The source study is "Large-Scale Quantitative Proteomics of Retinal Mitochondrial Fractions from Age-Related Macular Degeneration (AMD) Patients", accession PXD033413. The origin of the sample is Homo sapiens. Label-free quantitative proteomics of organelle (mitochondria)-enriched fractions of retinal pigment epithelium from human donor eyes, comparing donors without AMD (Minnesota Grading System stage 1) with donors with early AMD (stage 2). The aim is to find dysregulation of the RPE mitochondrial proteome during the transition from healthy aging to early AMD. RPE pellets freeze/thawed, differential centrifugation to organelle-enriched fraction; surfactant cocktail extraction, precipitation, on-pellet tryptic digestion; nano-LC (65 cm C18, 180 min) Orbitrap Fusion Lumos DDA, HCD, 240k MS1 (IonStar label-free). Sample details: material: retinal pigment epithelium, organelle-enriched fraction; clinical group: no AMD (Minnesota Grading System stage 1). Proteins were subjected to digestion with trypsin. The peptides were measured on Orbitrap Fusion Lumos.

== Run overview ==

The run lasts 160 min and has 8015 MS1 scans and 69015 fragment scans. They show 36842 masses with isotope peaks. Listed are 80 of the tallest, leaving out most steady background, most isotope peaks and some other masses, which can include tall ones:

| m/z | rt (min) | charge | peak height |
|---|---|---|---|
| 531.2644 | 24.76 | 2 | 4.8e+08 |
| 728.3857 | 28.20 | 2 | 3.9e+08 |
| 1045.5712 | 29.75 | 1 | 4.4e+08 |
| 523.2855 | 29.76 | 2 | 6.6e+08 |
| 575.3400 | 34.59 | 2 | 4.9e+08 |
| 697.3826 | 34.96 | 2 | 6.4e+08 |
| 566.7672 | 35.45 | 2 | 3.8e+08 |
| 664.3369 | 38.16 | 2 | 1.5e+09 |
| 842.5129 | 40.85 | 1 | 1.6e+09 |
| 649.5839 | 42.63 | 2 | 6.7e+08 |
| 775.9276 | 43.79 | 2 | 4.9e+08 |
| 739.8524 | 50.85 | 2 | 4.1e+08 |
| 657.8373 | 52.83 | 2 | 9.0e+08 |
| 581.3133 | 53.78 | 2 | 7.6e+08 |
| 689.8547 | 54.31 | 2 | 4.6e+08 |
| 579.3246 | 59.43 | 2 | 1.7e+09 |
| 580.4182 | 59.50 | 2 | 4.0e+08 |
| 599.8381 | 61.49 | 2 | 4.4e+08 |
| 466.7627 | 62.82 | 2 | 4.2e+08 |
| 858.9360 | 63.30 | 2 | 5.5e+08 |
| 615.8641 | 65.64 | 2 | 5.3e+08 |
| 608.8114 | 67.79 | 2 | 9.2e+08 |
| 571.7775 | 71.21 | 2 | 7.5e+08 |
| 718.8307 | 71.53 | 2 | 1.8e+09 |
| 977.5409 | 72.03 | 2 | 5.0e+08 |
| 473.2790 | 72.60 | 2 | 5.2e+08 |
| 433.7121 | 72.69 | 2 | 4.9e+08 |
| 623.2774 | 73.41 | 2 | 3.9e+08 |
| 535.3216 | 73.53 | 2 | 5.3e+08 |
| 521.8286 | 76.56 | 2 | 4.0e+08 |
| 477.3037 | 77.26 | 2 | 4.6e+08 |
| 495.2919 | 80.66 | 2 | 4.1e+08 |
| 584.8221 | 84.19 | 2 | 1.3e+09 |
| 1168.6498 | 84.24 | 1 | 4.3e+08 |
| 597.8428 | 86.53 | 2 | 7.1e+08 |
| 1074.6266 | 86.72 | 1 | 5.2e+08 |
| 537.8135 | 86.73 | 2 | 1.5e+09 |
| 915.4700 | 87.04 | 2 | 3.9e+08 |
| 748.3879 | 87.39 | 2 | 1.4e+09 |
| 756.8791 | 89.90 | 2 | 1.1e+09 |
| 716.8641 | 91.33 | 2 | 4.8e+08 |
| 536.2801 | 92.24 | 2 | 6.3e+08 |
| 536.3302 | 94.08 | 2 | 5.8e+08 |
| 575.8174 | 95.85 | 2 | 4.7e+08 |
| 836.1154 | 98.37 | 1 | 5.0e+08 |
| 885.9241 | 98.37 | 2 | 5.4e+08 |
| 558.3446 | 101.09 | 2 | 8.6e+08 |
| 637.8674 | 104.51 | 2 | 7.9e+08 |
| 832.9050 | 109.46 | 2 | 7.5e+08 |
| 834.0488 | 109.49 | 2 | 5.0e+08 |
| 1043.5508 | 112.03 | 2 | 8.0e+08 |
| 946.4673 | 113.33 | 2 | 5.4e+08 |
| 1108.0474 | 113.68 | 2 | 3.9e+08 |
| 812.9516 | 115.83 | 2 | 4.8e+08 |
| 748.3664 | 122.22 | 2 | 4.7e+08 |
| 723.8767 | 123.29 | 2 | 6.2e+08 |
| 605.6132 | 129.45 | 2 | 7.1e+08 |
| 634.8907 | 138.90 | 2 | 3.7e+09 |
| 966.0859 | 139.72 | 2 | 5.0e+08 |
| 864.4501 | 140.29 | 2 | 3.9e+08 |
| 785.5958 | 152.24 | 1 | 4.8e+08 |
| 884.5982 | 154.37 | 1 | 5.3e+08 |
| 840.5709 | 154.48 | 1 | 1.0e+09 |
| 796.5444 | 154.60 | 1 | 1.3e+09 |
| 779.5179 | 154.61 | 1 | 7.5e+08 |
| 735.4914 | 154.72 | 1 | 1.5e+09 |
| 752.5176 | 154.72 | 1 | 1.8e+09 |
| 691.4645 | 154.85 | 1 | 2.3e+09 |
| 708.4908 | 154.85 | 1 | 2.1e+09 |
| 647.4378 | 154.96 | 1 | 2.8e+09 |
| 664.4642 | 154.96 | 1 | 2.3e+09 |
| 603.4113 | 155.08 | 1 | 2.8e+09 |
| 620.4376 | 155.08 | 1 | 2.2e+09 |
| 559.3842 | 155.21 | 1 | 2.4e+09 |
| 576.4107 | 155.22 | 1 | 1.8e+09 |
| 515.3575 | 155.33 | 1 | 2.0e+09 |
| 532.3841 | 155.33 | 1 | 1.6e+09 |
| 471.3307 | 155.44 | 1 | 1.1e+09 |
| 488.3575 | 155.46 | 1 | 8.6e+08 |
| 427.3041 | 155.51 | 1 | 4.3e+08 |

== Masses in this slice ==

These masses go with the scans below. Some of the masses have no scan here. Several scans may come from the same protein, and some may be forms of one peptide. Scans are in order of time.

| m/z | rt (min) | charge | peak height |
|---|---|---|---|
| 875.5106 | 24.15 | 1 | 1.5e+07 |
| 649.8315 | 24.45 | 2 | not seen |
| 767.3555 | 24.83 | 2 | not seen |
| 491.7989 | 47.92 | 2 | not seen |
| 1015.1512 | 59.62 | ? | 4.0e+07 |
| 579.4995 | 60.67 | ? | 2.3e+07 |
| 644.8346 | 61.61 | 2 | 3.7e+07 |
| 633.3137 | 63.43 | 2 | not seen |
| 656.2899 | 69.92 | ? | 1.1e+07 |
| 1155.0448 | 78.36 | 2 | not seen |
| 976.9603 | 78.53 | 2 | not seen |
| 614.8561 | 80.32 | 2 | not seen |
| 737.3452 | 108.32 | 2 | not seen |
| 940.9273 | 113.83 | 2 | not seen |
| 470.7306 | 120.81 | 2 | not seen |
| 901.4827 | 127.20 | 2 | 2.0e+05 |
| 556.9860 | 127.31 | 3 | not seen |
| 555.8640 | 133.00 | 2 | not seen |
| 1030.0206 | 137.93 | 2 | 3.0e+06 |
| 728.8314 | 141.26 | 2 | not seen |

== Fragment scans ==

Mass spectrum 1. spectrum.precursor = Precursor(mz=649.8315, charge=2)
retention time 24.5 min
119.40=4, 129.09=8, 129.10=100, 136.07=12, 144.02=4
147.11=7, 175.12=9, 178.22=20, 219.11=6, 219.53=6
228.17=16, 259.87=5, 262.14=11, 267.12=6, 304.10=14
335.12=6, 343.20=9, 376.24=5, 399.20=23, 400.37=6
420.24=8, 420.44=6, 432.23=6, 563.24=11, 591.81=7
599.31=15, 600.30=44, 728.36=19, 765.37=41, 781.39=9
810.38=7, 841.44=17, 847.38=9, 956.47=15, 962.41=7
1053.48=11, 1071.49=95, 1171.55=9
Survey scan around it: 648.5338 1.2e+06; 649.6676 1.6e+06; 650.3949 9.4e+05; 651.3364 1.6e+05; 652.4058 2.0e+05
Best hit: VKDDIESLHDK
ID confidence: very high
Other possibilities: none found
Protein: Cytoplasmic dynein 1 heavy chain 1 (DYNC1H1, Q14204)
Fragment annotation:
129.10: y1-H2O
1071.49: y9
600.30: y10^2
399.20: y3
728.36: y6
841.44: y7
228.17: b2
599.31: y5
956.47: y8
262.14: y2
1053.48: y9-H2O
343.20: b3
147.11: y1

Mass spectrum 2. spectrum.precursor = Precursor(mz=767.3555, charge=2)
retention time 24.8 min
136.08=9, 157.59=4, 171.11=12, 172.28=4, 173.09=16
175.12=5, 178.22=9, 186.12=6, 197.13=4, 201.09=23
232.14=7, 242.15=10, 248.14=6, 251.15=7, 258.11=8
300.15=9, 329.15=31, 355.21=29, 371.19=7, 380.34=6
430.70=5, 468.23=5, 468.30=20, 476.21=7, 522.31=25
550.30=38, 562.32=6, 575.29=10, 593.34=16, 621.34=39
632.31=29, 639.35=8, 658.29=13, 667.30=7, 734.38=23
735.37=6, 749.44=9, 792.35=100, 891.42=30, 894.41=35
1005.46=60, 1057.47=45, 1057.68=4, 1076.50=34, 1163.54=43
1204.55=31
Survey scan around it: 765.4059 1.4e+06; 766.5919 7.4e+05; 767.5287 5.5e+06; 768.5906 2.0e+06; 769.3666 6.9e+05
Best hit: LGAESANVC(cam)GSQQGR
ID confidence: very high
Other possibilities: none found
Protein: L-dopachrome tautomerase (DCT, P40126)
Fragment annotation:
792.35: y7
1005.46: y9
1163.54: y11
1076.50: y10
891.42: y8
632.31: y6
201.09: AE internal
173.09: AE-CO internal
171.11: b2
575.29: y5
242.15: b3
258.11: GAE internal
371.19: b4
232.14: y2
175.12: y1

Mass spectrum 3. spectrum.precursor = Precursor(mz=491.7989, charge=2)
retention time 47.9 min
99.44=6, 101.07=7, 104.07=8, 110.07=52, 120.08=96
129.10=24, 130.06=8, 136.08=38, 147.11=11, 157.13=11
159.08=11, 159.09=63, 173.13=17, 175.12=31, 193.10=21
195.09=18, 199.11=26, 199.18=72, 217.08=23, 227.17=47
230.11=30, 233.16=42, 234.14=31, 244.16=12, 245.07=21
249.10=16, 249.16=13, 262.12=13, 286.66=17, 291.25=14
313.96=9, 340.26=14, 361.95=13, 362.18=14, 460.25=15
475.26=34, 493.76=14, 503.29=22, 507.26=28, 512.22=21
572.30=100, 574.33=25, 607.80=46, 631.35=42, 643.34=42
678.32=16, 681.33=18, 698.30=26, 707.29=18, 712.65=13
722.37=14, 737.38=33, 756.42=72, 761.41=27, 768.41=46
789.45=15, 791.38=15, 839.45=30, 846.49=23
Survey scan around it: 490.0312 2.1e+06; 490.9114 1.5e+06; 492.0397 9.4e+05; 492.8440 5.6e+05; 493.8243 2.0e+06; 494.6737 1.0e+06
Best hit: LLLAPGSSPK
ID confidence: very high
Other possibilities: none found
Protein: Apoptosis-inducing factor 3 (AIFM3, Q96NN9)
Fragment annotation:
572.30: y6
199.18: a2
756.42: y8
227.17: b2
643.34: y7
129.10: y1-H2O
286.66: y6^2
340.26: b3
244.16: y2
147.11: y1

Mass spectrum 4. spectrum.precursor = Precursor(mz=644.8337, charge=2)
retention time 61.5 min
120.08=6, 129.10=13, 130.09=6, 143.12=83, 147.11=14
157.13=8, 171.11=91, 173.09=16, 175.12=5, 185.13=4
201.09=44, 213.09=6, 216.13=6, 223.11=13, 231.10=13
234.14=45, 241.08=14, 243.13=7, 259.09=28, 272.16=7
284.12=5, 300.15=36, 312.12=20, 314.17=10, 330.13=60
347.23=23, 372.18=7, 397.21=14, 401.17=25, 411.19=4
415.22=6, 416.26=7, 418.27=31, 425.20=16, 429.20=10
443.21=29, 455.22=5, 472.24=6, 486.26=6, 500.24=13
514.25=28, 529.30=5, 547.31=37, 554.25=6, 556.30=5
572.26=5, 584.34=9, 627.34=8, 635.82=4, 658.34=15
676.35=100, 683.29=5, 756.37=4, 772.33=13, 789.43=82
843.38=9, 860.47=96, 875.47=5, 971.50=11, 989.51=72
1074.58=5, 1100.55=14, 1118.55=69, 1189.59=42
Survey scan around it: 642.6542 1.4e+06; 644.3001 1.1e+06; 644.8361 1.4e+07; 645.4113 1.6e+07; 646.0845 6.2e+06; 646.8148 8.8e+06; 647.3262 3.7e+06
Best hit: VAEEAIEEAISK
ID confidence: very high
Other possibilities: none found
Protein: Rab effector MyRIP (MYRIP, Q8NFW9)
Fragment annotation:
676.35: y6
860.47: y8
171.11: b2
143.12: a2
789.43: y7
989.51: y9
1118.55: y10
330.13: AEE internal
234.14: y2
201.09: AE internal
1189.59: y11
547.31: y5
300.15: b3
418.27: y4
443.21: EEAI internal
259.09: EE internal
401.17: AEEA internal
347.23: y3
312.12: AEE-H2O internal
173.09: AE-CO internal
658.34: y6-H2O
241.08: EE-H2O internal
1100.55: y10-H2O
147.11: y1
500.24: b5
231.10: EE-CO internal
129.10: y1-H2O
971.50: y9-H2O
429.20: b4
314.17: EAI internal
157.13: AI-CO internal
372.18: IEE internal
272.16: a3
243.13: IE internal
472.24: a5
486.26: y9-H2O^2
216.13: y2-H2O
130.09: y1-NH3
529.30: y5-H2O
411.19: b4-H2O
185.13: AI internal

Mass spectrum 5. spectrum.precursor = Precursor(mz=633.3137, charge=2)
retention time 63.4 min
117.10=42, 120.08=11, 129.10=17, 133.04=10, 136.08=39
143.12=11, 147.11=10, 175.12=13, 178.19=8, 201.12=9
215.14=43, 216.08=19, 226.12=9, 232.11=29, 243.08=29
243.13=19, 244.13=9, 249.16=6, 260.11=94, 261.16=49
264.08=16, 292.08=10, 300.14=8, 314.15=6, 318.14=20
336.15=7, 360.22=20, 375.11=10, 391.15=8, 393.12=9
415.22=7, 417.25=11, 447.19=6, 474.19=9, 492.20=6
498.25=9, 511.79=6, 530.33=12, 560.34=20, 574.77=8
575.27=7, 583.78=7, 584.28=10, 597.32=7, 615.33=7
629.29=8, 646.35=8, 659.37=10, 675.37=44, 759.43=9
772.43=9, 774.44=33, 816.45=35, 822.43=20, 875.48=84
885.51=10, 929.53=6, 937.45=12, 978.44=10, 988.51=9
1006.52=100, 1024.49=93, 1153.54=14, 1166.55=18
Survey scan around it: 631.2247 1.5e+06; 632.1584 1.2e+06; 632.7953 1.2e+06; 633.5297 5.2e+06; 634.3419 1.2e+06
Best hit: VC(cam)MTVDSLVNK
ID confidence: very high
Other possibilities: none found
Protein: L-dopachrome tautomerase (DCT, P40126)
Fragment annotation:
1006.52: y9
260.11: b2
875.48: y8
261.16: y2
675.37: y6
774.44: y7
232.11: a2
560.34: y5
360.22: y3
1166.55: y10
129.10: y1-H2O
264.08: C(cam)M-CO internal
133.04: imm. C(cam)
292.08: C(cam)M internal
147.11: y1
375.11: C(cam)MT-H2O internal
201.12: TV internal
988.51: y9-H2O
244.13: y2-NH3
474.19: b4-H2O
393.12: C(cam)MT internal
574.77: y10-H2O^2
391.15: b3
575.27: y10-NH3^2
415.22: VDSL internal
583.78: y10^2
447.19: MTVD internal
492.20: b4
Probably mixed in: LESDYEILER, charge 2, m/z 633.81; its peaks: y1 175.12, b2 243.13, y3 417.25, y4 530.33, y5 659.37, y6 822.43, y8 1024.49, y9 1153.54

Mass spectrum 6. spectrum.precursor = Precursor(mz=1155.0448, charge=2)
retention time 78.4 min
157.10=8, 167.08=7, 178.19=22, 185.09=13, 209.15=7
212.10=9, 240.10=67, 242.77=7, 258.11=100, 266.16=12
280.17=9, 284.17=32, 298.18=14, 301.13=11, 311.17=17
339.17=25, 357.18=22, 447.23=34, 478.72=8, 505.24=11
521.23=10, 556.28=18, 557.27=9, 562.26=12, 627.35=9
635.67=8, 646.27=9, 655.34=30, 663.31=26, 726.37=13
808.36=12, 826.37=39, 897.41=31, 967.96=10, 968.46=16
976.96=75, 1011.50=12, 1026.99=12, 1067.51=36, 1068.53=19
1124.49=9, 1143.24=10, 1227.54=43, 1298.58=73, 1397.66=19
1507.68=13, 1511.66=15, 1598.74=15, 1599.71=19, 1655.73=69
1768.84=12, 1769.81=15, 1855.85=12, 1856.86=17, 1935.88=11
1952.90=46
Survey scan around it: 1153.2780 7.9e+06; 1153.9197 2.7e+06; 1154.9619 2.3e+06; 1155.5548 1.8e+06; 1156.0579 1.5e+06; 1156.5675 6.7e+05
Best hit: EQVPSLGSNVAC(cam)GLAYTDYHK
ID confidence: very high
Other possibilities: none found
Protein: 2-hydroxyacyl-CoA lyase 2 (ILVBL, A1L0T0)
Fragment annotation:
258.11: b2
976.96: y18^2
1298.58: y11
1655.73: y15
240.10: b2-H2O
1952.90: y18
1227.54: y10
826.37: y6
1067.51: y9
447.23: y3
284.17: y2
897.41: y7
663.31: y5
339.17: b3-H2O
357.18: b3
1397.66: y12
1856.86: y17+i
968.46: y18-NH3^2
1598.74: y14
298.18: PSL internal
185.09: PS internal
1855.85: y17
1011.50: b10
1768.84: y16
562.26: y4
808.36: y6-H2O
266.16: y2-H2O
301.13: YH internal
1935.88: y18-NH3
967.96: y18-H2O^2
280.17: PSL-H2O internal
157.10: PS-CO internal
167.08: PS-H2O internal

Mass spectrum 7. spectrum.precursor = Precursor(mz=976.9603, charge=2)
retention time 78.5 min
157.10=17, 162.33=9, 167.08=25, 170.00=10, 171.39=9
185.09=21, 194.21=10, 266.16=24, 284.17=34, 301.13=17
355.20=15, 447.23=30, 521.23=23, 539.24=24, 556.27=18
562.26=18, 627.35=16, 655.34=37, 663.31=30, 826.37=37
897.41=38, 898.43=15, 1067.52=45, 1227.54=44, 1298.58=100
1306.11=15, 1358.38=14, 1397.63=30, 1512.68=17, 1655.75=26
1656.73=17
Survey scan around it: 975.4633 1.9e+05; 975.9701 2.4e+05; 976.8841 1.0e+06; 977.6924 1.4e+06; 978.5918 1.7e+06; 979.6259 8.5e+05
Relative to scan 6, the neutral mass is about 356.17 Da lighter. Recurring here: scan 6's y5, y6, y7, y9, y10, y11, y12 and y15. Shifted by that mass: that scan's b10 to 655.34 (b7 here).
Best hit: PSLGSNVAC(cam)GLAYTDYHK
ID confidence: very high
Other possibilities: none found
Protein: 2-hydroxyacyl-CoA lyase 2 (ILVBL, A1L0T0)
Fragment annotation:
1298.58: y11
1067.52: y9
1227.54: y10
897.41: y7
826.37: y6
655.34: b7
284.17: y2
663.31: y5
1397.63: y12
447.23: y3
1655.75: y15
167.08: b2-H2O
266.16: y2-H2O
539.24: b6-NH3
185.09: b2
556.27: b6
562.26: y4
157.10: a2
301.13: YH internal
627.35: a7
355.20: b4

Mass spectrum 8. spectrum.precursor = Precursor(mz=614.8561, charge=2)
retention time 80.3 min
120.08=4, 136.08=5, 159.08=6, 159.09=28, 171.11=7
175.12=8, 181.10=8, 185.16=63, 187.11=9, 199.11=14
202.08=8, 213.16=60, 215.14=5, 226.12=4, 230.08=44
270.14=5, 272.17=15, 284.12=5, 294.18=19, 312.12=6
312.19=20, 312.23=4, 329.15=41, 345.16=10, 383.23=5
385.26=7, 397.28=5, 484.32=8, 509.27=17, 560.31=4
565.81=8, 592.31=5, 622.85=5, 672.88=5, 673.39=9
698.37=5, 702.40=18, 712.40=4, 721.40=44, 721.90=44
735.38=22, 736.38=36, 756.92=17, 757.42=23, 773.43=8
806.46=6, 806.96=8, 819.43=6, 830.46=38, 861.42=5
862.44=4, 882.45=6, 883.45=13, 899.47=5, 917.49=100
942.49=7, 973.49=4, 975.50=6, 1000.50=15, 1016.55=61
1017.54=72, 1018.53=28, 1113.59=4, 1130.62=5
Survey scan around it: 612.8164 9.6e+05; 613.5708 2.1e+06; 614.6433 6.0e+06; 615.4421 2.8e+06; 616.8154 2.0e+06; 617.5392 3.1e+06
Best hit: VLVSGASMVLPR
ID confidence: very high
Other possibilities: none found
Protein: GPI ethanolamine phosphate transferase 3, catalytic subunit (PIGO, Q8TEQ8)
Fragment annotation:
917.49: y9
185.16: a2
1016.55: y10
213.16: b2
830.46: y8
702.40: y6
272.17: y2
484.32: y4
175.12: y1
773.43: y7
385.26: y3
312.23: b3

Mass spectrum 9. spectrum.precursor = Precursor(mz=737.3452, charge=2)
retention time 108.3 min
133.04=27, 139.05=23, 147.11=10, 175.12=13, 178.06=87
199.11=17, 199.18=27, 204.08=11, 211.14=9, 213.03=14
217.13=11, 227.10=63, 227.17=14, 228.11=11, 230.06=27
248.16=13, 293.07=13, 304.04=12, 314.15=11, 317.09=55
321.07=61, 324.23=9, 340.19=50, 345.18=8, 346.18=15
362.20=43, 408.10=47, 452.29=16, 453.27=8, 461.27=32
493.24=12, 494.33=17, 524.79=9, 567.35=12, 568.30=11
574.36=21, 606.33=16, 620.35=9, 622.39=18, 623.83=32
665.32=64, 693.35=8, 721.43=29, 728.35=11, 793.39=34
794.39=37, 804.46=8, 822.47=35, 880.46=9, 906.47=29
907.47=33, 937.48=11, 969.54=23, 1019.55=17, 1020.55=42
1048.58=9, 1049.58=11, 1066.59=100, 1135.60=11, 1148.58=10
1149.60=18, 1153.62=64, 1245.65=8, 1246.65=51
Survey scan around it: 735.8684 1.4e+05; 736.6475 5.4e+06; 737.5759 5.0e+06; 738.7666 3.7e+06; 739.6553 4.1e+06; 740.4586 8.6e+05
Best hit: C(cam)C(cam)SPFTFLVNTK
ID confidence: very high
Other possibilities: none found
Protein: Rab effector MyRIP (MYRIP, Q8NFW9)
Fragment annotation:
1066.59: y9
1153.62: y10
321.07: b2
408.10: b3
362.20: y3
822.47: y7
461.27: y4
721.43: y6
133.04: a1
969.54: y8
574.36: y5
606.33: PFTFL internal
346.18: PFT internal
248.16: y2
293.07: a2
493.24: PFTF internal
1049.58: y9-H2O+i
728.35: precursor-H2O^2
147.11: y1
1048.58: y9-H2O
524.79: y9-H2O^2
804.46: y7-H2O
345.18: y3-NH3
Probably mixed in: LLPELLQPYTER, charge 2, m/z 736.41; its peaks: y1 175.12, b2 227.17, b3 324.23, b4 453.27, y5 665.32, y6 793.39, y7 906.47, y8 1019.55, y10 1245.65

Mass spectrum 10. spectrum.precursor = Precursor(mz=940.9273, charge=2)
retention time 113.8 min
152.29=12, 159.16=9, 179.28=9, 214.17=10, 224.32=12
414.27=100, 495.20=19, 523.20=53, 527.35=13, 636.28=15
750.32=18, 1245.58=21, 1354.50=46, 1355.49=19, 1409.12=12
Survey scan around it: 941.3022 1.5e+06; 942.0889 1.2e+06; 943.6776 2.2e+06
Best hit: C(pyrocam)LEHLNMEDNDIPGIK
ID confidence: very low
Other possibilities: none found
Protein: Toll-like receptor 3 (TLR3, O15455), if the peptide is right
Fragment annotation:
414.27: y4
523.20: b4
1354.50: b11
1245.58: y11
495.20: a4
750.32: b6
636.28: b5
527.35: y5

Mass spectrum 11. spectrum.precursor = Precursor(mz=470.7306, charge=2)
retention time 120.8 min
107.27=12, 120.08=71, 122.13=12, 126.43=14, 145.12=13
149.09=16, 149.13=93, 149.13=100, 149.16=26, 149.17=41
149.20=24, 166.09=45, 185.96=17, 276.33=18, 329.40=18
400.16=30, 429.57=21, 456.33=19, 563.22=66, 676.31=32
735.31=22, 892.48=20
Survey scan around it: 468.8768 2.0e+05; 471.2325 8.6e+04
Best hit: DFHYIVF
ID confidence: high
Other possibilities: none found
Protein: Integrin alpha-6 (ITGA6, P23229)
Fragment annotation:
120.08: imm. F
563.22: b4
166.09: y1
676.31: b5
400.16: b3

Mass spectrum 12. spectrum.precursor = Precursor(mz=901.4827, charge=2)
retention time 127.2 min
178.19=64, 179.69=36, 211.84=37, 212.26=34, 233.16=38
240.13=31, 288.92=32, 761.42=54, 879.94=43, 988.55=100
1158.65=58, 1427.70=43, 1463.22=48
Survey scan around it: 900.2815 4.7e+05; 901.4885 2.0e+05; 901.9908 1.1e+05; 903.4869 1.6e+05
Best hit: ADVC(cam)VVGIGAVPATGFLR
ID confidence: low
Other possibilities: none found
Protein: Apoptosis-inducing factor 3 (AIFM3, Q96NN9), if the peptide is right
Fragment annotation:
988.55: y10
1158.65: y12
761.42: y7

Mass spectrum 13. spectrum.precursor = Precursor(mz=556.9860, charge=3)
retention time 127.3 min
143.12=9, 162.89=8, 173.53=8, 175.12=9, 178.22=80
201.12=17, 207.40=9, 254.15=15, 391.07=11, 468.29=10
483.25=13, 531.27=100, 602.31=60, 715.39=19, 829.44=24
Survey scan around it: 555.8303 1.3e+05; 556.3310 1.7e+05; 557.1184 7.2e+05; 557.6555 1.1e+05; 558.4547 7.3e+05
Best hit: ISALTIAGLNIAPC(cam)VR
ID confidence: high
Other possibilities: none found
Protein: Rab effector MyRIP (MYRIP, Q8NFW9)
Fragment annotation:
531.27: y4
602.31: y5
829.44: y7
715.39: y6
201.12: b2
254.15: b3-H2O
468.29: b5-H2O
175.12: y1

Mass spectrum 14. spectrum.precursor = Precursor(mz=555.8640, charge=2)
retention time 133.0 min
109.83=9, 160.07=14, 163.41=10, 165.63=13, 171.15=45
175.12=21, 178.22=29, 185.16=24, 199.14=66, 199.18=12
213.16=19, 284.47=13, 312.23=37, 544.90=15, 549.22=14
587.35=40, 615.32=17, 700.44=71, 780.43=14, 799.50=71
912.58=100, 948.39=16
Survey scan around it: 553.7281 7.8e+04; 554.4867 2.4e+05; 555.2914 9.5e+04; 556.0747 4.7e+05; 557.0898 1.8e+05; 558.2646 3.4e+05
Best hit: VVLVLIDALR
ID confidence: moderate
Other possibilities: VVIVLIDALR, very low
Protein: GPI ethanolamine phosphate transferase 3, catalytic subunit (PIGO, Q8TEQ8) (or a close relative)
Fragment annotation (best match):
912.58: y8
799.50: y7
700.44: y6
199.14: b2
171.15: a2
587.35: y5
312.23: b3
185.16: VL-CO internal
175.12: y1
213.16: VL internal

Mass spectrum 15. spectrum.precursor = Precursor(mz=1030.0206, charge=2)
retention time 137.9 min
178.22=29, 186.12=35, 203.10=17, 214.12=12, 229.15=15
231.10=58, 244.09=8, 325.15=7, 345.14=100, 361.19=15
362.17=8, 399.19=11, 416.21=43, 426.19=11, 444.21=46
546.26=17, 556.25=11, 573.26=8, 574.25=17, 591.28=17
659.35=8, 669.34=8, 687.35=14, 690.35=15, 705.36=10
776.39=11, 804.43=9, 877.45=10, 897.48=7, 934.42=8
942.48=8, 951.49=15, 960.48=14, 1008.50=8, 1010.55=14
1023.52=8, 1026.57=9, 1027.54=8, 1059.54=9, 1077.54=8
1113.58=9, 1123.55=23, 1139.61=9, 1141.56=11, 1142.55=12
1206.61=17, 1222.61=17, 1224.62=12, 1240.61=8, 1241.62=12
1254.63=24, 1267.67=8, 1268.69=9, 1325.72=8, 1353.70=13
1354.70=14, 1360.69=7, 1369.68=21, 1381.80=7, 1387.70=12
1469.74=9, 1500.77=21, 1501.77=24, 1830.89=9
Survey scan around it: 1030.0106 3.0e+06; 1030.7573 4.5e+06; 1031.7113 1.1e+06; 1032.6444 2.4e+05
Best hit: VVDTRHEVTAVFAADAMAR
ID confidence: low
Other possibilities: none found
Protein: 2-hydroxyacyl-CoA lyase 2 (ILVBL, A1L0T0), if the peptide is right
Fragment annotation:
1123.55: y11
1222.61: y12
951.49: y9
1354.70: b12
669.34: b12-NH3^2

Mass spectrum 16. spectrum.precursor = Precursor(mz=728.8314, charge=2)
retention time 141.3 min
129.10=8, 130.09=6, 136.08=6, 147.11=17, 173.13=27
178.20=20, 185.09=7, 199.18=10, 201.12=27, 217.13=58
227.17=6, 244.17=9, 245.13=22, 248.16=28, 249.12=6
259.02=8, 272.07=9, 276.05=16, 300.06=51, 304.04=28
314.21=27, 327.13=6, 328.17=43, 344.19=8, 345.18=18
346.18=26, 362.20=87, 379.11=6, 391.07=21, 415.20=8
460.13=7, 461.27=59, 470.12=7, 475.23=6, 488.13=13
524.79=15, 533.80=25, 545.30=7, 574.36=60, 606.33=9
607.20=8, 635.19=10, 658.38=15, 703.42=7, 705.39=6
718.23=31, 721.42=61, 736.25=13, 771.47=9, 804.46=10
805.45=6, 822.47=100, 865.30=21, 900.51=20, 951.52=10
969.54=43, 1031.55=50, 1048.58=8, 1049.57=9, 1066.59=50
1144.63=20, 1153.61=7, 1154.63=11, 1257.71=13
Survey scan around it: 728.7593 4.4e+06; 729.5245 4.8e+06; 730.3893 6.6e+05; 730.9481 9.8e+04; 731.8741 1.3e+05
Best hit: none found

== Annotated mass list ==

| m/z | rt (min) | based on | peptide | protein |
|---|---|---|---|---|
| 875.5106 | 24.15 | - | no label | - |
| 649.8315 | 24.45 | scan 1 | VKDDIESLHDK | DYNC1H1 |
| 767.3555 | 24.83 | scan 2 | LGAESANVC(cam)GSQQGR | DCT |
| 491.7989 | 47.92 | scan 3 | LLLAPGSSPK | AIFM3 |
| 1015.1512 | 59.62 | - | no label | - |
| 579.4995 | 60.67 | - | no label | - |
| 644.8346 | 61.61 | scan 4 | VAEEAIEEAISK | MYRIP |
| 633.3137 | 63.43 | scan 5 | VC(cam)MTVDSLVNK | DCT |
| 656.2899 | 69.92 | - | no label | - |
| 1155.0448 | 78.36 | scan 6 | EQVPSLGSNVAC(cam)GLAYTDYHK | ILVBL |
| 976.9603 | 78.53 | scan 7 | PSLGSNVAC(cam)GLAYTDYHK | ILVBL |
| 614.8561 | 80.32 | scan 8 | VLVSGASMVLPR | PIGO |
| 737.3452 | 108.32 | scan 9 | C(cam)C(cam)SPFTFLVNTK | MYRIP |
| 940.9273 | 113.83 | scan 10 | C(pyrocam)LEHLNMEDNDIPGIK (only a guess) | TLR3, if the peptide is right |
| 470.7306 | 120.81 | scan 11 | DFHYIVF | ITGA6 |
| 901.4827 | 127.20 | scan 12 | ADVC(cam)VVGIGAVPATGFLR (uncertain) | AIFM3, if the peptide is right |
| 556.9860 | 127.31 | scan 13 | ISALTIAGLNIAPC(cam)VR | MYRIP |
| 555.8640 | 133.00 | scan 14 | VVLVLIDALR (I or L uncertain) | PIGO (or a close relative) |
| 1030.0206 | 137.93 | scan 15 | VVDTRHEVTAVFAADAMAR (uncertain) | ILVBL, if the peptide is right |
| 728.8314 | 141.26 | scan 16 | no label | - |

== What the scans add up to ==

- Scans 2 and 5: 2 peptides of L-dopachrome tautomerase (DCT, P40126). These scans cover residues 28-38 and 44-58 of its 519 residues.
- Scans 4, 9 and 13: 3 peptides of Rab effector MyRIP (MYRIP, Q8NFW9). These scans cover residues 67-78, 197-208 and 762-777 of its 859 residues.
- Scans 6 and 7: 2 peptides of 2-hydroxyacyl-CoA lyase 2 (ILVBL, A1L0T0). These scans cover residues 557-577 of its 632 residues. Scan 15 may belong here too.
- Scans 8 and 14: 2 peptides of GPI ethanolamine phosphate transferase 3, catalytic subunit (PIGO, Q8TEQ8). These scans cover residues 70-79 and 734-745 of its 1089 residues. 1 of the peptides could also come from a close relative.